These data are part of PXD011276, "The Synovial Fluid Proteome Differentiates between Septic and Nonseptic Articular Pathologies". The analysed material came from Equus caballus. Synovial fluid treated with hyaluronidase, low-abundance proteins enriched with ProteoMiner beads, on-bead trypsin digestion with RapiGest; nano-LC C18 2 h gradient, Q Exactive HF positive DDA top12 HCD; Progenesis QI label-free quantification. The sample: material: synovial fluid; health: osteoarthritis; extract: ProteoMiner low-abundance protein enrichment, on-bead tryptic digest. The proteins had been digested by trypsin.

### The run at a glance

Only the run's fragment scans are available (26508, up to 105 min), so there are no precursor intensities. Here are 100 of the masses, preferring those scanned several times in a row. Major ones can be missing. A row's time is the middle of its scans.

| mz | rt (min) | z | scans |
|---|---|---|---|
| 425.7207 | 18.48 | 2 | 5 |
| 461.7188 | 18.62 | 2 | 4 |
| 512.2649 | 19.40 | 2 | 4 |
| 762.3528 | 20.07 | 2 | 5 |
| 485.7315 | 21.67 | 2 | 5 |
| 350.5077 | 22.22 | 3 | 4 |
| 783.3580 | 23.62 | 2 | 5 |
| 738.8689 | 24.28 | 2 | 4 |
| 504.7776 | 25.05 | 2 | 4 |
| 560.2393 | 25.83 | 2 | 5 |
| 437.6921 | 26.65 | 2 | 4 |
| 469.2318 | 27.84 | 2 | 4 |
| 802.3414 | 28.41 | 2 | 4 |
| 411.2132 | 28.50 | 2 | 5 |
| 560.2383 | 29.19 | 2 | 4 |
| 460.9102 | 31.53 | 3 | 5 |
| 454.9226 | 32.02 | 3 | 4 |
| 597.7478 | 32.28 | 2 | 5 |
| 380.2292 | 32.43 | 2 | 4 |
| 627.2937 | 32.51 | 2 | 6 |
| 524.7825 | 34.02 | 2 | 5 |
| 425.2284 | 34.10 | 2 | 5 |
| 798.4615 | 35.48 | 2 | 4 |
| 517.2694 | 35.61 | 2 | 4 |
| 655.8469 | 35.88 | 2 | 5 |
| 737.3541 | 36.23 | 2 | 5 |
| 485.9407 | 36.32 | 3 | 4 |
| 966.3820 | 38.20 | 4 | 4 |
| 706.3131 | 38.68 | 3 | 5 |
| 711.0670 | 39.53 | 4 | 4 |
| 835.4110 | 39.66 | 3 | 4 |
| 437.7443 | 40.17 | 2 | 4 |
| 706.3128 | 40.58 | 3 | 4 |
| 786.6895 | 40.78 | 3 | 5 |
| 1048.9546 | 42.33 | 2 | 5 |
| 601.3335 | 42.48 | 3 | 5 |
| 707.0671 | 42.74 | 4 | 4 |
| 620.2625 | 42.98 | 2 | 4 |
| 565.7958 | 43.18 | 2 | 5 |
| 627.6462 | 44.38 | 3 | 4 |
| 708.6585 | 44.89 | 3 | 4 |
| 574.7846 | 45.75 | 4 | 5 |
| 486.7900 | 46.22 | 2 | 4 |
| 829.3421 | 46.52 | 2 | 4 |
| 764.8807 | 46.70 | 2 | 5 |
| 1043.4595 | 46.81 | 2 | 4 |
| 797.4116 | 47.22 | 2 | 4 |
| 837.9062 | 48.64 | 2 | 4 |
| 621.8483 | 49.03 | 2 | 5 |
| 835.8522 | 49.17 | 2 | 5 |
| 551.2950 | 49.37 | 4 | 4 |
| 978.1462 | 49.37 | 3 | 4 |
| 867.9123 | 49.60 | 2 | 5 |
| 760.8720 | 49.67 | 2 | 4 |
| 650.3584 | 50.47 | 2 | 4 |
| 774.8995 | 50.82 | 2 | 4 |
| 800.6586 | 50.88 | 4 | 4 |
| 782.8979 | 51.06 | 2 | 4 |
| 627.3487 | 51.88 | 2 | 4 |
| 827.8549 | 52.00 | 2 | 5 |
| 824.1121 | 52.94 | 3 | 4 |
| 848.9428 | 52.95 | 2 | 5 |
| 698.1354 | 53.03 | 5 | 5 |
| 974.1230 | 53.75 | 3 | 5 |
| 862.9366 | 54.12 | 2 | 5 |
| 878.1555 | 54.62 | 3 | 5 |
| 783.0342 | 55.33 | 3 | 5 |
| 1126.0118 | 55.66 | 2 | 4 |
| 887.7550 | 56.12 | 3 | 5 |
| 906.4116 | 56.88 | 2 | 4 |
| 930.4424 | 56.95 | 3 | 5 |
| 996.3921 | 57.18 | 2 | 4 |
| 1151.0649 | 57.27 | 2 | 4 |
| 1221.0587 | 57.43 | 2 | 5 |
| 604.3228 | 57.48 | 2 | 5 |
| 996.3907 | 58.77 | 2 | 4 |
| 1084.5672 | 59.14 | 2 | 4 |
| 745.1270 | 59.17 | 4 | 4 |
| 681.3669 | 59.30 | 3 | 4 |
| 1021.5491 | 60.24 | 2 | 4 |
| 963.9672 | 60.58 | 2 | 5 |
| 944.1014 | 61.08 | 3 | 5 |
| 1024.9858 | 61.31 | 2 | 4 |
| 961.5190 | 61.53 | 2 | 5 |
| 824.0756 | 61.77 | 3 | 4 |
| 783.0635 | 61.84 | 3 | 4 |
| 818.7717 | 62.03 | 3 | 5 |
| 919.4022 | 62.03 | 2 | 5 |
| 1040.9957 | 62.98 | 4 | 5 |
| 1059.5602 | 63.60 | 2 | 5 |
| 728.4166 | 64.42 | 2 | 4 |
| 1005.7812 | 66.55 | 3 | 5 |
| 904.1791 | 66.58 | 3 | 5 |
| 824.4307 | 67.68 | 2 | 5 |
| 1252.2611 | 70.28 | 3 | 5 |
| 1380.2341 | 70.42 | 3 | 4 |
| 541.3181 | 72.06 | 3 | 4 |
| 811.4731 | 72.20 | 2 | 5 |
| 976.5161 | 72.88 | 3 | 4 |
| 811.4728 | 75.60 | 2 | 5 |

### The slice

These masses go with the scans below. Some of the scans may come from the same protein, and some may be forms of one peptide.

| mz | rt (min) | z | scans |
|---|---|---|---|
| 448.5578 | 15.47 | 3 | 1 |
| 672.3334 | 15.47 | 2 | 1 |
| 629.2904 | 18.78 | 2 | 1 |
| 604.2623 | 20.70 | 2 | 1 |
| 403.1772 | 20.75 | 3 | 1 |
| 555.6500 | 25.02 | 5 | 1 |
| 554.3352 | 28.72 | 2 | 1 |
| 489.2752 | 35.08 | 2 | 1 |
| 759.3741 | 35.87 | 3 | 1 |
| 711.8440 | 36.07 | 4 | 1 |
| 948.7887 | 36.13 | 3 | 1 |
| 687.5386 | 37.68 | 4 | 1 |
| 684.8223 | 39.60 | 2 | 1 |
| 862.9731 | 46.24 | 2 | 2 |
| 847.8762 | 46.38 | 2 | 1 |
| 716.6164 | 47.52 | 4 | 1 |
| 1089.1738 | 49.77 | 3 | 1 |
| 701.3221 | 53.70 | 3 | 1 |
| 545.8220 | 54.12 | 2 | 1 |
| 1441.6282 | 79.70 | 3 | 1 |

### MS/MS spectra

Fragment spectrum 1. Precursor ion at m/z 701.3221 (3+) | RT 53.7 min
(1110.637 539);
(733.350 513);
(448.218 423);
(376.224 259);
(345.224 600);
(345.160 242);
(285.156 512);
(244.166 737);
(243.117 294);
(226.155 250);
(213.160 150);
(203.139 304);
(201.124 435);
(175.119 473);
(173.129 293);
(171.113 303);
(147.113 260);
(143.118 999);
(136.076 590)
Explained peaks:
- 136.076: imm(Y)
- 143.118: a1
- 171.113: b1
- 173.129: internal-SL-28
- 175.119: y1
- 201.124: internal-SL
- 285.156: b2
- 345.224: y3
- 448.218: b3
- 733.350: y7
Possible sequences:
  (cam)-LNYIC(cam)EDGFSLSEGDGIR: 40%
  something else: 60%
From: Complement factor H (CFH, F7E3H8), if the peptide is right

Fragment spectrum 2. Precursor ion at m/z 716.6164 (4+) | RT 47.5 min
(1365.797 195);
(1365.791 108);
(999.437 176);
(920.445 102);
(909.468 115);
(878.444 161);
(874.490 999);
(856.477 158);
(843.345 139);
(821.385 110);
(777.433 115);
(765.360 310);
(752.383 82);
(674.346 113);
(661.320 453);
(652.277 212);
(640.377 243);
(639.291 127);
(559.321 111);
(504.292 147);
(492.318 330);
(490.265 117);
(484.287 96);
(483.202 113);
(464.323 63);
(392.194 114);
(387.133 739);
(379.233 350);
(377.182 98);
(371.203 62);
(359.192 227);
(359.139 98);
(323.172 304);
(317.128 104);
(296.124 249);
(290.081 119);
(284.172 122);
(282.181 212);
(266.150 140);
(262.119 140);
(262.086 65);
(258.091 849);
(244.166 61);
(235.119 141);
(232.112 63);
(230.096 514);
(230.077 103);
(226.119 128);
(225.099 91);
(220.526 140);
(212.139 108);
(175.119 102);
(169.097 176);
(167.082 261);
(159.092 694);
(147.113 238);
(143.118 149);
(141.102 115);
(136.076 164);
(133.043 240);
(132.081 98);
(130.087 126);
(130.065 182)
Explained peaks:
- 130.087: y1-17
- 133.043: imm(C(cam))
- 147.113: y1
- 159.092: imm(W)
- 266.150: internal-PPA
- 282.181: internal-PAL
- 317.128: internal-C(cam)VG
- 323.172: internal-PPQ
- 371.203: y3
- 379.233: internal-PPAL
- 387.133: internal-PC(cam)E
- 483.202: internal-PPQC(cam)
- 484.287: y4
- 492.318: internal-PPALI
- 504.292: internal-PHGVL
- 639.291: internal-PPQC(cam)VG
- 640.377: y6
- 652.277: internal-PC(cam)EPPA
- 777.433: y7
- 843.345: b7
- 874.490: y8
- 999.437: b9
- 1365.797: y13
Possible sequences:
  WSSPPQC(cam)VGIPC(cam)EPPALIPHGVLAH(ox)K: 25%
  something else: 75%
From: Complement factor H (CFH, F7E3H8), if the peptide is right

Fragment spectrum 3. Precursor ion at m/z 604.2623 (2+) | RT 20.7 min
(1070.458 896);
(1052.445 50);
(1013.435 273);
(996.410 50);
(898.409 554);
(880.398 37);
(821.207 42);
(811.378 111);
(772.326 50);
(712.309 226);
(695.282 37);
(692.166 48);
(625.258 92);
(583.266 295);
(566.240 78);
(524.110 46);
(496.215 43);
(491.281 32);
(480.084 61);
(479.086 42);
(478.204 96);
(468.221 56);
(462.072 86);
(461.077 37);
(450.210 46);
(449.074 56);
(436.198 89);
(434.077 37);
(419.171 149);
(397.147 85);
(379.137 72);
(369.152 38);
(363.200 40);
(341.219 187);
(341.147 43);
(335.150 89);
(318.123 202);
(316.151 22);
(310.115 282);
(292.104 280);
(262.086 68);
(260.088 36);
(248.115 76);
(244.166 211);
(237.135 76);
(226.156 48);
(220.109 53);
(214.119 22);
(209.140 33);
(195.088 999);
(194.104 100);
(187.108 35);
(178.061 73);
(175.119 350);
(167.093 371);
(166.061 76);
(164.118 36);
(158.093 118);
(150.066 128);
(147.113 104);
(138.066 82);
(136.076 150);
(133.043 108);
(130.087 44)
Explained peaks:
- 133.043: imm(C(cam))
- 158.093: y1-17
- 167.093: a2
- 175.119: y1
- 187.108: internal-SV
- 195.088: b2
- 260.088: internal-GDS
- 262.086: internal-TC(cam)
- 292.104: b3-18
- 310.115: b3
- 316.151: internal-SVE
- 318.123: y2-17
- 335.150: y2
- 369.152: a4
- 379.137: b4-18
- 397.147: b4
- 419.171: y3-17
- 436.198: y3
- 468.221: a5
- 478.204: b5-18
- 496.215: b5
- 566.240: y4-17
- 583.266: y4
- 625.258: b6
- 695.282: y5-17
- 712.309: y5
- 772.326: b7
- 811.378: y6
- 880.398: y7-18
- 898.409: y7
- 996.410: y8-17
- 1013.435: y8
- 1052.445: y9-18
- 1070.458: y9
Possible sequences:
  HGDSVEFTC(cam)R: 99%
From: Complement factor H (CFH, F7E3H8)

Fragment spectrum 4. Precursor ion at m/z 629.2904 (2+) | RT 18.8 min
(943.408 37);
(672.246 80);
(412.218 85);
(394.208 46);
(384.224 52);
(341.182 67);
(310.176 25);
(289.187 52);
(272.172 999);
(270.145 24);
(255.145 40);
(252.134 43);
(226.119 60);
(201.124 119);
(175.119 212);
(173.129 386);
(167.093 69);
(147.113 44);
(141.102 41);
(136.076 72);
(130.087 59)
Explained peaks:
- 173.129: a2
- 175.119: y1
- 201.124: b2
- 226.119: internal-PQ
- 255.145: y2-17
- 272.172: y2
- 384.224: a4
- 394.208: b4-18
- 412.218: b4
- 672.246: internal-PQDDTD
- 943.408: y8
Possible sequences:
  TVNPQDDTDPR: 99%
From: ADAM metallopeptidase with thrombospondin type 1 motif 13 (ADAMTS13, A0A9L0SAN3)

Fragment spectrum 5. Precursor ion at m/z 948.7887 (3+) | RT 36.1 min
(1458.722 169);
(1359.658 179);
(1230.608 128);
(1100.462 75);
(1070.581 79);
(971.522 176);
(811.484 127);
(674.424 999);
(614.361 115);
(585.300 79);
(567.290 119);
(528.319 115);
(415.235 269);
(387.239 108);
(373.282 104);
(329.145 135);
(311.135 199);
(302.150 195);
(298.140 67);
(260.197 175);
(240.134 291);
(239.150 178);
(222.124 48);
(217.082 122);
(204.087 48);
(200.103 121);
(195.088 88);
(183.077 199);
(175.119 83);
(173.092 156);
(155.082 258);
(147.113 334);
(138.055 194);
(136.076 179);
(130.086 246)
Explained peaks:
- 130.086: y1-17
- 136.076: imm(Y)
- 147.113: y1
- 155.082: internal-PG
- 173.092: a2
- 183.077: b2-18
- 195.088: internal-GH
- 200.103: internal-AQ
- 217.082: internal-SE
- 260.197: y2
- 302.150: internal-PGF
- 311.135: b3-18
- 329.145: b3
- 373.282: y3
- 415.235: internal-PGFL
- 528.319: internal-PGFLL
- 567.290: b5-18
- 585.300: b5
- 674.424: y6
- 811.484: y7
- 971.522: y8
- 1070.581: y9
- 1230.608: y10
- 1359.658: y11
- 1458.722: y12
Possible sequences:
  EAQKQEYGHSEVVEC(cam)VC(cam)HPGFLLK: 99%
From: Complement factor H (CFH, F7E3H8)

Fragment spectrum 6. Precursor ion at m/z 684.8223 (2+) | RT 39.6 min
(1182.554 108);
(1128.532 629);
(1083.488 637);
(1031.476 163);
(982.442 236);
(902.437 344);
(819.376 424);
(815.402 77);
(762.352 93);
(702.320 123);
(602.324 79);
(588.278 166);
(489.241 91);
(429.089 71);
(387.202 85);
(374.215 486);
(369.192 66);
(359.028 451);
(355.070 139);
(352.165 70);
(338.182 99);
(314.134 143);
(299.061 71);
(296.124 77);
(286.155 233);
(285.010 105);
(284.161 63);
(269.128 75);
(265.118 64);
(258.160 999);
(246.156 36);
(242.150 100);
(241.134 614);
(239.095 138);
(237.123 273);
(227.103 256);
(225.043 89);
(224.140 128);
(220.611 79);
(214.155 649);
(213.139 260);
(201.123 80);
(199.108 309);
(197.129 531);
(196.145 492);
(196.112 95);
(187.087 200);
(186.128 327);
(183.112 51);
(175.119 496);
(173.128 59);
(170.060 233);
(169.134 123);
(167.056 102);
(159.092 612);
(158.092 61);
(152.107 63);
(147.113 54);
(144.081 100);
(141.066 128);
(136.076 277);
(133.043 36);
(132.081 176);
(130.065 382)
Explained peaks:
- 133.043: imm(C(cam))
- 136.076: imm(Y)
- 158.092: y1-17
- 159.092: imm(W)
- 175.119: y1
- 246.156: y2
- 258.160: a2
- 286.155: b2
- 369.192: b3-18
- 374.215: y3
- 387.202: b3
- 489.241: y4
- 602.324: y5
- 762.352: y6
- 819.376: y7
- 982.442: y8
- 1083.488: y9
- 1182.554: y10
Possible sequences:
  WVTYGC(cam)LDQAR: 99%
From: ADAM metallopeptidase with thrombospondin type 1 motif 13 (ADAMTS13, A0A9L0SAN3)
Probably mixed in: QLPESLNSYYR (2+), giving b2 242.150, y2 338.182, y4 588.278, y5 702.320, y6 815.402, y7 902.437, y8 1031.476, y9 1128.532

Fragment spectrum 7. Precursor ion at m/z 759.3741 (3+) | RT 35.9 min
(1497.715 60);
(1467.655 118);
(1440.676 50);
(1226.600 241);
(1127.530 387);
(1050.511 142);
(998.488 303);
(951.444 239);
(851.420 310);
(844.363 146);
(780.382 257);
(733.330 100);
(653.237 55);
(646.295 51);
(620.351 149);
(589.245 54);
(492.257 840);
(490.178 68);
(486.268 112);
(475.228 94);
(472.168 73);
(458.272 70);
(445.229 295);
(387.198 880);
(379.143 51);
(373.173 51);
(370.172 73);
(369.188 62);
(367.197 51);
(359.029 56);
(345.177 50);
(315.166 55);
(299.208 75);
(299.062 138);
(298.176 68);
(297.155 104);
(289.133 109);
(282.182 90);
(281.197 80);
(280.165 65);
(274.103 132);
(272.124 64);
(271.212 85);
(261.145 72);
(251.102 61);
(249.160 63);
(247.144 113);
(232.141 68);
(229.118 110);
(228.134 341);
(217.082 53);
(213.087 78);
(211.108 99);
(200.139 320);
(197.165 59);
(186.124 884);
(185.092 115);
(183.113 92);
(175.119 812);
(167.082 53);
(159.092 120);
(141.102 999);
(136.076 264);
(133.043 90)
Explained peaks:
- 133.043: imm(C(cam))
- 136.076: imm(Y)
- 141.102: b2-18^2+
- 175.119: y1
- 186.124: b1
- 211.108: internal-VE-18
- 217.082: internal-SE
- 229.118: internal-VE
- 251.102: internal-YS
- 271.212: a2
- 272.124: internal-GDV
- 274.103: internal-TGD
- 281.197: b2-18
- 282.182: b2-17
- 289.133: internal-C(cam)K
- 299.208: b2
- 373.173: internal-TGDV
- 379.143: internal-FAC(cam)
- 475.228: y4-17
- 492.257: y4
- 620.351: y5
- 780.382: y6
- 851.420: y7
- 951.444: b8
- 998.488: y8
- 1050.511: b9
- 1127.530: y9
- 1226.600: y10
- 1497.715: y13
Possible sequences:
  (cam)-KLYSETGDVVEFAC(cam)KPGYR: 85%
  something else: 15%
From: Complement factor H (CFH, F7E3H8)

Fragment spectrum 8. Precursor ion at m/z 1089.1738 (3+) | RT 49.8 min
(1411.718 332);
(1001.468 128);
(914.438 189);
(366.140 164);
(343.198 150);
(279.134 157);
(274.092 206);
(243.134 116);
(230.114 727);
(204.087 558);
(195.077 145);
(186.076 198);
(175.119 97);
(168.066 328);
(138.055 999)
Explained peaks:
- 175.119: y1
- 230.114: b2
- 343.198: b3
- 914.438: y8
- 1001.468: y9
- 1411.718: y13
Possible sequences:
  TQLEFMSEQC(cam)AETNGKPLSLSPGSTSFYR: 60%
  something else: 40%
From: ADAM metallopeptidase with thrombospondin type 1 motif 13 (ADAMTS13, A0A9L0SAN3), if the peptide is right

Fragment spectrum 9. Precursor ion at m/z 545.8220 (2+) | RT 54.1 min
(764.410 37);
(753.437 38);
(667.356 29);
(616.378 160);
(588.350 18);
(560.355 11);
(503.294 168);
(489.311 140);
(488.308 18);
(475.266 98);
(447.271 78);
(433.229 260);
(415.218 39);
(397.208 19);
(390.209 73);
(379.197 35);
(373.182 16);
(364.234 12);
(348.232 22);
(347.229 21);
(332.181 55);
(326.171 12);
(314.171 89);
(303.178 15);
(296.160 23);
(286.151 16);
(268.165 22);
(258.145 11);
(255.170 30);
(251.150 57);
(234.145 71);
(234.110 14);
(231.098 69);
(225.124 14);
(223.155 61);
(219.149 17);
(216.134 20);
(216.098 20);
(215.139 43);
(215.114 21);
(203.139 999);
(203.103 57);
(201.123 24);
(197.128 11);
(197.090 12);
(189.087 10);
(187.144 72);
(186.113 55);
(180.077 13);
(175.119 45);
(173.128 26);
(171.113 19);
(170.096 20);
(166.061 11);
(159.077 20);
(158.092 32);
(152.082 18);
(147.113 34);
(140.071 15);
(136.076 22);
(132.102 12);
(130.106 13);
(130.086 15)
Explained peaks:
- 158.092: y1-17
- 175.119: y1
- 197.128: a2
- 215.114: y2-17
- 216.098: internal-SAG
- 225.124: b2
- 286.151: y3-17
- 303.178: y3
- 364.234: internal-LLH
- 373.182: y4-17
- 390.209: y4
- 447.271: a4
- 475.266: b4
- 503.294: y5
- 560.355: a5
- 588.350: b5
- 616.378: y6
- 753.437: y7
Possible sequences:
  (pyro)-QLLHLLSAGR: 99%
From: ADAM metallopeptidase with thrombospondin type 1 motif 13 (ADAMTS13, A0A9L0SAN3)

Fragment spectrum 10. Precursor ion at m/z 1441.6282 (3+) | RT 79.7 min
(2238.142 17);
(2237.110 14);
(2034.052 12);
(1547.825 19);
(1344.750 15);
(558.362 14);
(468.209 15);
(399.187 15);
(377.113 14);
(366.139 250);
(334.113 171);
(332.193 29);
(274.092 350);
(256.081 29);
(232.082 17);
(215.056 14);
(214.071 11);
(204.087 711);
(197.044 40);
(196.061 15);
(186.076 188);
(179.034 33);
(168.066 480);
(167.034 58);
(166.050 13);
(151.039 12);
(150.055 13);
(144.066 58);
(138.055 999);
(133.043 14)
Explained peaks:
- 133.043: imm(C(cam))
- 138.055: oxonium HexNAc fragment
- 144.066: oxonium HexNAc fragment
- 168.066: oxonium HexNAc-2H2O
- 186.076: oxonium HexNAc-H2O
- 204.087: oxonium HexNAc
- 274.092: oxonium NeuAc-H2O
- 332.193: y3
- 366.139: oxonium HexHexNAc
- 377.113: b3
- 558.362: y5
- 1344.750: y12
- 2034.052: Y0
- 2237.110: Y1
Possible sequences:
  TDC(cam)LSLPVFNDTILIGQK plus an N-glycan near 2288 Da; its composition is open, taking the precursor as the M+1 isotope peak: 90%
From: Complement factor H (CFH, F7E3H8)

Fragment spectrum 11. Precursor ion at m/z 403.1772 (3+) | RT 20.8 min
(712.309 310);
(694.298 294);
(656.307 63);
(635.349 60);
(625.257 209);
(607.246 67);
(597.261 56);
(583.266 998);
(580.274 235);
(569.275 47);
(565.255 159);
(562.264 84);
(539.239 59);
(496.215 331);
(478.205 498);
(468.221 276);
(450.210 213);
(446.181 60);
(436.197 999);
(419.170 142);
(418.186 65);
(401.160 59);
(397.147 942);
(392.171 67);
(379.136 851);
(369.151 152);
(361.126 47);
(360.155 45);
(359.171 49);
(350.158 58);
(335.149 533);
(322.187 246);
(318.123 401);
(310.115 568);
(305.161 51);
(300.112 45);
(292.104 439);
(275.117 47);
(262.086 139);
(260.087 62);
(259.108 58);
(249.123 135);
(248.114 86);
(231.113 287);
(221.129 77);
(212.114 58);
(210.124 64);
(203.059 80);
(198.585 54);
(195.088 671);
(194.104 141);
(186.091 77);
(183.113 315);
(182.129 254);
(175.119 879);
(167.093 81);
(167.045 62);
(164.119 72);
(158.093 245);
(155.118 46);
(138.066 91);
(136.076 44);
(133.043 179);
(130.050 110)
Same neutral mass as scan 3, in a different charge state and at about the same time. The peaks in common include scan 3's b4, b5, b6, y1, y2, y3, y4 and y5.
Explained peaks:
- 133.043: imm(C(cam))
- 158.093: y1-17
- 167.093: a2
- 175.119: y1
- 195.088: b2
- 221.129: internal-FT-28
- 231.113: internal-FT-18
- 249.123: internal-FT
- 260.087: internal-GDS
- 262.086: internal-TC(cam)
- 292.104: b3-18
- 310.115: b3
- 318.123: y2-17
- 335.149: y2
- 369.151: a4
- 379.136: b4-18
- 397.147: b4
- 418.186: y3-18
- 419.170: y3-17
- 436.197: y3
- 468.221: a5
- 478.205: b5-18
- 496.215: b5
- 565.255: y4-18
- 583.266: y4
- 597.261: a6
- 607.246: b6-18
- 625.257: b6
- 694.298: y5-18
- 712.309: y5
Possible sequences:
  HGDSVEFTC(cam)R: 99%
From: Complement factor H (CFH, F7E3H8)

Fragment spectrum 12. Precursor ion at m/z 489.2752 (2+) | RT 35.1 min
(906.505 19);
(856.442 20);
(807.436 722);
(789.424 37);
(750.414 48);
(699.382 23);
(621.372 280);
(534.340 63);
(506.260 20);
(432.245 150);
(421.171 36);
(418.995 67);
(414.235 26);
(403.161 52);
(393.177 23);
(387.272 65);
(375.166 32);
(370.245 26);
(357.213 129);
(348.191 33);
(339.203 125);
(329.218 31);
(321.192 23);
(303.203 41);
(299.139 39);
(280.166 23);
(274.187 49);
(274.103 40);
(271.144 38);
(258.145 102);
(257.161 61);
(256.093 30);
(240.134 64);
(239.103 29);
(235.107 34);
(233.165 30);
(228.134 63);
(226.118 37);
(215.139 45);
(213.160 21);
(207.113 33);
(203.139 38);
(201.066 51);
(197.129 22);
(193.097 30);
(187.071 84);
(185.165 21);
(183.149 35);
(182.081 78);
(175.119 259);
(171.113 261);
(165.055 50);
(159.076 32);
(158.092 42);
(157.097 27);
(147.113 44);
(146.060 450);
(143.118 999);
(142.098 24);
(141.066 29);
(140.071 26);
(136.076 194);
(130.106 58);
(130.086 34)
Explained peaks:
- 143.118: a2
- 157.097: internal-VG
- 158.092: y1-17
- 159.076: internal-GE-28
- 171.113: b2
- 175.119: y1
- 185.165: internal-IV-28
- 187.071: internal-GE
- 207.113: internal-SF-28
- 213.160: internal-IV
- 228.134: b3
- 235.107: internal-SF
- 256.093: internal-GES-18
- 257.161: y2-17
- 274.103: internal-GES
- 274.187: y2
- 348.191: internal-SFI
- 370.245: y3-17
- 387.272: y3
- 421.171: internal-GESF
- 534.340: y4
- 621.372: y5
- 750.414: y6
- 789.424: y7-18
- 807.436: y7
- 906.505: y8
Possible sequences:
  AVGESFIVR: 99%
From: ADAM metallopeptidase with thrombospondin type 1 motif 13 (ADAMTS13, A0A9L0SAN3)

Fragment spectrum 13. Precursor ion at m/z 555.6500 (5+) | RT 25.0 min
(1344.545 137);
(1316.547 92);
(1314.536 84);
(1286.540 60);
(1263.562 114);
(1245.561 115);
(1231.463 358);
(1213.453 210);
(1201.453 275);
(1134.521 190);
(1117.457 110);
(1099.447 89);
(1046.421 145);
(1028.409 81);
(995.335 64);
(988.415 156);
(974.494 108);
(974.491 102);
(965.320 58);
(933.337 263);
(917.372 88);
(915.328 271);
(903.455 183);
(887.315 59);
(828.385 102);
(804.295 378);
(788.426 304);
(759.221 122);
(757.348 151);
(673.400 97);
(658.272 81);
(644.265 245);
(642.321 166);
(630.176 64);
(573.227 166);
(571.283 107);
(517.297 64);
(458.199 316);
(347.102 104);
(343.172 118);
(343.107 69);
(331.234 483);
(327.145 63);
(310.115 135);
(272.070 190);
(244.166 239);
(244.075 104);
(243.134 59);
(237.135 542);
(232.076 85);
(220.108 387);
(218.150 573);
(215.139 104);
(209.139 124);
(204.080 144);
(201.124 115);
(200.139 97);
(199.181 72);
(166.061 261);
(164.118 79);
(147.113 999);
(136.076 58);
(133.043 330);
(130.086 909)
Explained peaks: no ion series assigned
Possible sequences: unknown

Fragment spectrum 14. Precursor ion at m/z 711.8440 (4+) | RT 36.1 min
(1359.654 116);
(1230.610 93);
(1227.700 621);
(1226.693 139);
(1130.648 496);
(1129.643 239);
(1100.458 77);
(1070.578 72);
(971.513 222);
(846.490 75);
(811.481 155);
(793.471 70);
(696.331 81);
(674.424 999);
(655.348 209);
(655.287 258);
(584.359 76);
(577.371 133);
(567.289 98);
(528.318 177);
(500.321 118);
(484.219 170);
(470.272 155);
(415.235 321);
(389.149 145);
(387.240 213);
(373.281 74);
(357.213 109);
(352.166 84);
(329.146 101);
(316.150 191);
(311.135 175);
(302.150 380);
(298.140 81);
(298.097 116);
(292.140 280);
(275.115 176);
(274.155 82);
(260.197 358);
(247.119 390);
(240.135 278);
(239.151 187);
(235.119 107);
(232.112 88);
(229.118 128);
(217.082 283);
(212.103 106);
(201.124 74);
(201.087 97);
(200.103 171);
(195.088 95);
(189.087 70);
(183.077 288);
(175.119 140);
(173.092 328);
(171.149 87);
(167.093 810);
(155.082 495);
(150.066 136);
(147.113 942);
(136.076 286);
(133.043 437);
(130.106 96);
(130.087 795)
The same neutral mass as scan 5, in a different charge state and at about the same time. Recurring here: scan 5's y2, y3, y6, y7, y8, y9, y10 and y11.
Explained peaks:
- 130.087: y1-17
- 133.043: imm(C(cam))
- 136.076: imm(Y)
- 147.113: y1
- 173.092: a2
- 183.077: b2-18
- 201.087: b2
- 260.197: y2
- 292.140: internal-HPG
- 298.140: internal-SEV-18
- 302.150: internal-PGF
- 311.135: b3-18
- 316.150: internal-SEV
- 329.146: b3
- 373.281: y3
- 389.149: internal-VEC(cam)
- 415.235: internal-PGFL
- 528.318: internal-PGFLL
- 567.289: b5-18
- 577.371: y5
- 674.424: y6
- 696.331: b6-18
- 811.481: y7
- 971.513: y8
- 1070.578: y9
- 1230.610: y10
- 1359.654: y11
Possible sequences:
  EAQKQEYGHSEVVEC(cam)VC(cam)HPGFLLK: 99%
From: Complement factor H (CFH, F7E3H8)

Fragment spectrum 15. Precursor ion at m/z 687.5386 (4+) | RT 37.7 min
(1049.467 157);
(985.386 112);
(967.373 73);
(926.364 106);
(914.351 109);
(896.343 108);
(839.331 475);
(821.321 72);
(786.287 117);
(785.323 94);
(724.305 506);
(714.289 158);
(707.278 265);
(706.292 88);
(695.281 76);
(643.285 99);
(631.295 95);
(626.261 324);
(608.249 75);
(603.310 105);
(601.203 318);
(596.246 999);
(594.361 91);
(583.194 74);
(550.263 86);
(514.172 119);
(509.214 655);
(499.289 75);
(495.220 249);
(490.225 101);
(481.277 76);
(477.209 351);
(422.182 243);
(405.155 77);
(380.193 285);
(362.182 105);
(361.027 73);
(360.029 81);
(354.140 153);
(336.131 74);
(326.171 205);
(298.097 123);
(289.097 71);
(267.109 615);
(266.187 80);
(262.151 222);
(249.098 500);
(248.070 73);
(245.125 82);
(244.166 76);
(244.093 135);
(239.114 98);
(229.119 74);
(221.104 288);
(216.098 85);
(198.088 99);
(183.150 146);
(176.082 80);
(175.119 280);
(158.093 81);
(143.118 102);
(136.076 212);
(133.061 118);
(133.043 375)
Explained peaks:
- 133.043: imm(C(cam))
- 158.093: y1-17
- 175.119: y1
- 198.088: internal-QS-18
- 216.098: internal-QS
- 229.119: internal-LD
- 239.114: a2
- 244.093: internal-DQ
- 245.125: y2-17
- 248.070: internal-SC(cam)
- 249.098: b2-18
- 262.151: y2
- 267.109: b2
- 289.097: internal-C(cam)Q
- 298.097: internal-C(cam)H
- 326.171: internal-DPL
- 354.140: y6-17^2+
- 362.182: b3-18
- 380.193: b3
- 405.155: y3-17
- 422.182: y3
- 477.209: b4-18
- 495.220: b4
- 509.214: y4
- 514.172: internal-C(cam)HTD
- 596.246: y5
- 608.249: b5-18
- 626.261: b5
- 706.292: y6-18
- 707.278: y6-17
- 724.305: y6
- 786.287: b6
- 821.321: y7-18
- 839.331: y7
- 896.343: b7-18
- 914.351: b7
- 967.373: b8-18
- 985.386: b8
- 1049.467: y9
Possible sequences:
  EHLDMC(cam)QALSC(cam)HTDPLDQSSC(cam)SR: 99%
From: ADAM metallopeptidase with thrombospondin type 1 motif 13 (ADAMTS13, A0A9L0SAN3)

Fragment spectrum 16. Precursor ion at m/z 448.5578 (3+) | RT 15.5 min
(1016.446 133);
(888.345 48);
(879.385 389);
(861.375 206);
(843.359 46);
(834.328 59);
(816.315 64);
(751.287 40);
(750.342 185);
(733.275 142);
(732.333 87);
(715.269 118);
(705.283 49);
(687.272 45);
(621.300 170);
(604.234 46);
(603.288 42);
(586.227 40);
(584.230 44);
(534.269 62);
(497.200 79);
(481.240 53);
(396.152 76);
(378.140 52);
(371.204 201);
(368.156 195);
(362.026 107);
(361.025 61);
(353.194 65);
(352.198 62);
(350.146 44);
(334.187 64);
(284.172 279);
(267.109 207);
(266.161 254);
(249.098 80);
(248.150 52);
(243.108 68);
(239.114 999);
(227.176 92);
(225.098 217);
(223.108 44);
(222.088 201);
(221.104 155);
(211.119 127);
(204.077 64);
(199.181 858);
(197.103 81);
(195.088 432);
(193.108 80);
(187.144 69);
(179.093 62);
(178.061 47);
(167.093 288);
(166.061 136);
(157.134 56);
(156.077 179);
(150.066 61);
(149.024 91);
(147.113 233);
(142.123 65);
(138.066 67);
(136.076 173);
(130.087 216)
Explained peaks:
- 130.087: y1-17
- 136.076: imm(Y)
- 147.113: y1
- 199.181: a2
- 227.176: b2
- 266.161: y2-18
- 284.172: y2
- 334.187: internal-ITH-18
- 350.146: internal-THE-18
- 352.198: internal-ITH
- 353.194: y3-18
- 368.156: internal-THE
- 371.204: y3
- 378.140: internal-HEE-18
- 396.152: internal-HEE
- 481.240: internal-ITHE
- 497.200: internal-THEE
- 534.269: y4
- 603.288: y5-18
- 621.300: y5
- 732.333: y6-18
- 750.342: y6
- 861.375: y7-18
- 879.385: y7
- 1016.446: y8
Possible sequences:
  LITHEESYSHK: 99%
From: Complement factor H (CFH, F7E3H8)

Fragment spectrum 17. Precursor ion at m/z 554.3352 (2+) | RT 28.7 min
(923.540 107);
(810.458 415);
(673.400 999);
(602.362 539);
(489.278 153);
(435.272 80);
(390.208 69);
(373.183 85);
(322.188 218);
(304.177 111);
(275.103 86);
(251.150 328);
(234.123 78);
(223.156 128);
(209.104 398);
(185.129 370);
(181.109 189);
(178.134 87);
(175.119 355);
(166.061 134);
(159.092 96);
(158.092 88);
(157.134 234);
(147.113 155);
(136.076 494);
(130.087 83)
Explained peaks:
- 157.134: a2
- 158.092: y1-17
- 175.119: y1
- 181.109: internal-HA-28
- 185.129: b2
- 209.104: internal-HA
- 223.156: internal-IH-28
- 251.150: internal-IH
- 322.188: internal-AIH
- 373.183: y3-17
- 390.208: y3
- 435.272: b4
- 489.278: y4
- 602.362: y5
- 673.400: y6
- 810.458: y7
- 923.540: y8
Possible sequences:
  IAIHALVTNR: 99%
From: ADAM metallopeptidase with thrombospondin type 1 motif 13 (ADAMTS13, A0A9L0SAN3)

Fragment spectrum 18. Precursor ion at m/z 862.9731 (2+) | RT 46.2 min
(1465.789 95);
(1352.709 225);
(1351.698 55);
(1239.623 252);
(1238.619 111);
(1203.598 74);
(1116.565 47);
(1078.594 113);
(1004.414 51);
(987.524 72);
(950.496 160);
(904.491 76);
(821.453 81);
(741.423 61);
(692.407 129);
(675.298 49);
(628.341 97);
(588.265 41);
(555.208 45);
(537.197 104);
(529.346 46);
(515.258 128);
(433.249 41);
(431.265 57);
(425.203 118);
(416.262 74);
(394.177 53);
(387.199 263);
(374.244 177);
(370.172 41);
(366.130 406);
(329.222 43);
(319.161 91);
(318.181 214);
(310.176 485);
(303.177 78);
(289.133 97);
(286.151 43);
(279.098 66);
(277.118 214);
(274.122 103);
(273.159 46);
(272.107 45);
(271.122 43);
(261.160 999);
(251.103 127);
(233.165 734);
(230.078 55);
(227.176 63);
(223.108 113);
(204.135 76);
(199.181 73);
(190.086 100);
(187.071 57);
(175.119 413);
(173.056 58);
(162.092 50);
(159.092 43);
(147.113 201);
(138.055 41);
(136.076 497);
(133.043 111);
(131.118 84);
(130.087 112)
Explained peaks:
- 133.043: imm(C(cam))
- 136.076: imm(Y)
- 175.119: y1
- 199.181: internal-IL-28
- 227.176: internal-IL
- 233.165: a2
- 261.160: b2
- 274.122: internal-LC(cam)
- 286.151: y2-17
- 289.133: internal-C(cam)K
- 303.177: y2
- 374.244: b3
- 416.262: y3
- 529.346: y4
- 692.407: y5
- 821.453: y6
- 904.491: b7
- 950.496: y7
- 1078.594: y8
- 1238.619: y9
- 1351.698: y10
Possible sequences:
  IFILC(cam)KEEYLIQR: 99%
From: Complement factor H (CFH, F7E3H8)

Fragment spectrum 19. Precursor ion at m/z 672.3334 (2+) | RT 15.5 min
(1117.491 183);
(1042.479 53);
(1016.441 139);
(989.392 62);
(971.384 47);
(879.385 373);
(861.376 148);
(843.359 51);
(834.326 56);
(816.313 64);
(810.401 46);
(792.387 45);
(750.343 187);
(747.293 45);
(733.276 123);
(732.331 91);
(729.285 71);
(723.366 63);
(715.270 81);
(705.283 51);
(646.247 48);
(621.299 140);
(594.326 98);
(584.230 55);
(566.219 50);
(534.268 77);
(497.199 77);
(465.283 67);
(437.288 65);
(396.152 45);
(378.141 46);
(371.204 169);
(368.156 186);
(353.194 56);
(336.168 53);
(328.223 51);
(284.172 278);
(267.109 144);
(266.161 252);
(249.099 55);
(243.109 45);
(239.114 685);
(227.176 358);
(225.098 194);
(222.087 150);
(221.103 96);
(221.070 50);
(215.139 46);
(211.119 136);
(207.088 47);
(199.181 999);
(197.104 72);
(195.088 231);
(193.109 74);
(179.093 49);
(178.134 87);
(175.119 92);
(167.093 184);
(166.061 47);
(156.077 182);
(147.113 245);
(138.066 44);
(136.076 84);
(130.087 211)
Same neutral mass as scan 16, at another charge and at about the same time. The peaks in common include scan 16's y1, y2, y3, y4, y5, y6, y7 and y8.
Explained peaks:
- 130.087: y1-17
- 136.076: imm(Y)
- 147.113: y1
- 197.104: internal-SH-28
- 199.181: a2
- 207.088: internal-SH-18
- 211.119: internal-TH-28
- 215.139: internal-IT
- 221.103: internal-TH-18
- 225.098: internal-SH
- 227.176: b2
- 239.114: internal-TH
- 249.099: internal-HE-18
- 266.161: y2-18
- 267.109: internal-HE
- 284.172: y2
- 328.223: b3
- 353.194: y3-18
- 368.156: internal-THE
- 371.204: y3
- 378.141: internal-HEE-18
- 396.152: internal-HEE
- 437.288: a4
- 465.283: b4
- 497.199: internal-THEE
- 534.268: y4
- 594.326: b5
- 621.299: y5
- 723.366: b6
- 732.331: y6-18
- 750.343: y6
- 792.387: b7-18
- 810.401: b7
- 861.376: y7-18
- 879.385: y7
- 1016.441: y8
- 1042.479: b9-18
- 1117.491: y9
Possible sequences:
  LITHEESYSHK: 99%
From: Complement factor H (CFH, F7E3H8)

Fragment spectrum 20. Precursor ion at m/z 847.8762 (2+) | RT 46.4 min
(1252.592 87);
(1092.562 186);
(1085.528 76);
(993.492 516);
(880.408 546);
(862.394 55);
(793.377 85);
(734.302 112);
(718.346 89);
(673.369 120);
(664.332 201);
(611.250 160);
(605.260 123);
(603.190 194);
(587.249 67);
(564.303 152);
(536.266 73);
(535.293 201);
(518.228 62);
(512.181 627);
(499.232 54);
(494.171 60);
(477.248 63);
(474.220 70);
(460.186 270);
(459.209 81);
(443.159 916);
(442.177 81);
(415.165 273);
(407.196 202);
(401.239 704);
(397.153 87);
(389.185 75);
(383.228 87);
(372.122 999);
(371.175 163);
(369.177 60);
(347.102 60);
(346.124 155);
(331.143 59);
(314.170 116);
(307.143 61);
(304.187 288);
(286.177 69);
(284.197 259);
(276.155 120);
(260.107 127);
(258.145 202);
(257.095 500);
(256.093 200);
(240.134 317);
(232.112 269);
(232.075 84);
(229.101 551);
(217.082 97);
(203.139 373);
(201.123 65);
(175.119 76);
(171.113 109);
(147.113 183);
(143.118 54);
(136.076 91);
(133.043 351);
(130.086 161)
Explained peaks:
- 130.086: y1-17
- 133.043: imm(C(cam))
- 147.113: y1
- 201.123: internal-IS
- 217.082: internal-SE
- 229.101: a2
- 232.075: internal-AC(cam)
- 232.112: internal-C(cam)V-28
- 257.095: b2
- 258.145: y2-18
- 260.107: internal-C(cam)V
- 276.155: y2
- 331.143: internal-AC(cam)V
- 346.124: internal-SEE
- 347.102: internal-DAC(cam)
- 372.122: b3
- 389.185: y3-18
- 407.196: y3
- 415.165: a4
- 443.159: b4
- 459.209: internal-ISEE
- 460.186: internal-LDAC(cam)
- 474.220: internal-SEEK
- 518.228: internal-EEKM
- 535.293: y4
- 603.190: b5
- 664.332: y5
- 793.377: y6
- 862.394: y7-18
- 880.408: y7
- 993.492: y8
- 1092.562: y9
- 1252.592: y10
Possible sequences:
  C(pyrocam)LDAC(cam)VISEEKMEK: 75%
  something else: 25%
From: Complement factor H (CFH, F7E3H8), if the peptide is right

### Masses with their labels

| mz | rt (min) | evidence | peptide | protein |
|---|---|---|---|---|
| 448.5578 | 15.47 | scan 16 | LITHEESYSHK | CFH |
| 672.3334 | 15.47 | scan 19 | LITHEESYSHK | CFH |
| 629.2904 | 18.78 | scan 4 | TVNPQDDTDPR | ADAMTS13 |
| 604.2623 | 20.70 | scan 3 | HGDSVEFTC(cam)R | CFH |
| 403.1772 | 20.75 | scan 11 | HGDSVEFTC(cam)R | CFH |
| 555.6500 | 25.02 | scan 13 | no label | - |
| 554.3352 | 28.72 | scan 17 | IAIHALVTNR | ADAMTS13 |
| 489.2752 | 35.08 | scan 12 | AVGESFIVR | ADAMTS13 |
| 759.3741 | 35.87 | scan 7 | (cam)-KLYSETGDVVEFAC(cam)KPGYR | CFH |
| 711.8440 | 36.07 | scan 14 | EAQKQEYGHSEVVEC(cam)VC(cam)HPGFLLK | CFH |
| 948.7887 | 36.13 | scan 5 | EAQKQEYGHSEVVEC(cam)VC(cam)HPGFLLK | CFH |
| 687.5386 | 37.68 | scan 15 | EHLDMC(cam)QALSC(cam)HTDPLDQSSC(cam)SR | ADAMTS13 |
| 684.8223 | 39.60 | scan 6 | WVTYGC(cam)LDQAR | ADAMTS13 |
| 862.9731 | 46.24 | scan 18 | IFILC(cam)KEEYLIQR | CFH |
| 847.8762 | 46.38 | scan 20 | C(pyrocam)LDAC(cam)VISEEKMEK (uncertain) | CFH, if the peptide is right |
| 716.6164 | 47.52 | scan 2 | WSSPPQC(cam)VGIPC(cam)EPPALIPHGVLAH(ox)K (only a guess) | CFH, if the peptide is right |
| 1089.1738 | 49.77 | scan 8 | TQLEFMSEQC(cam)AETNGKPLSLSPGSTSFYR (uncertain) | ADAMTS13, if the peptide is right |
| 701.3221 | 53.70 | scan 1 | (cam)-LNYIC(cam)EDGFSLSEGDGIR (only a guess) | CFH, if the peptide is right |
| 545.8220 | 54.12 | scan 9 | (pyro)-QLLHLLSAGR | ADAMTS13 |
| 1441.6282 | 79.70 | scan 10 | TDC(cam)LSLPVFNDTILIGQK, glycosylated (about 2288 Da of glycan, composition uncertain), taking the precursor as the M+1 isotope peak | CFH |

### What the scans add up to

- Scans 3, 5, 7, 10, 11, 14, 16, 18 and 19: 6 peptides of Complement factor H (CFH, F7E3H8). These scans cover residues 651-674, 719-728, 766-776, 841-853, 1001-1018 and 1143-1161 of its 1192 residues. Scans 1, 2 and 20 may belong here too.
- Scans 4, 6, 9, 12, 15 and 17: 6 peptides of ADAM metallopeptidase with thrombospondin type 1 motif 13 (ADAMTS13, A0A9L0SAN3). These scans cover residues 295-305, 405-414, 463-485, 625-633, 841-851 and 1527-1536 of its 1610 residues. Scan 8 may belong here too.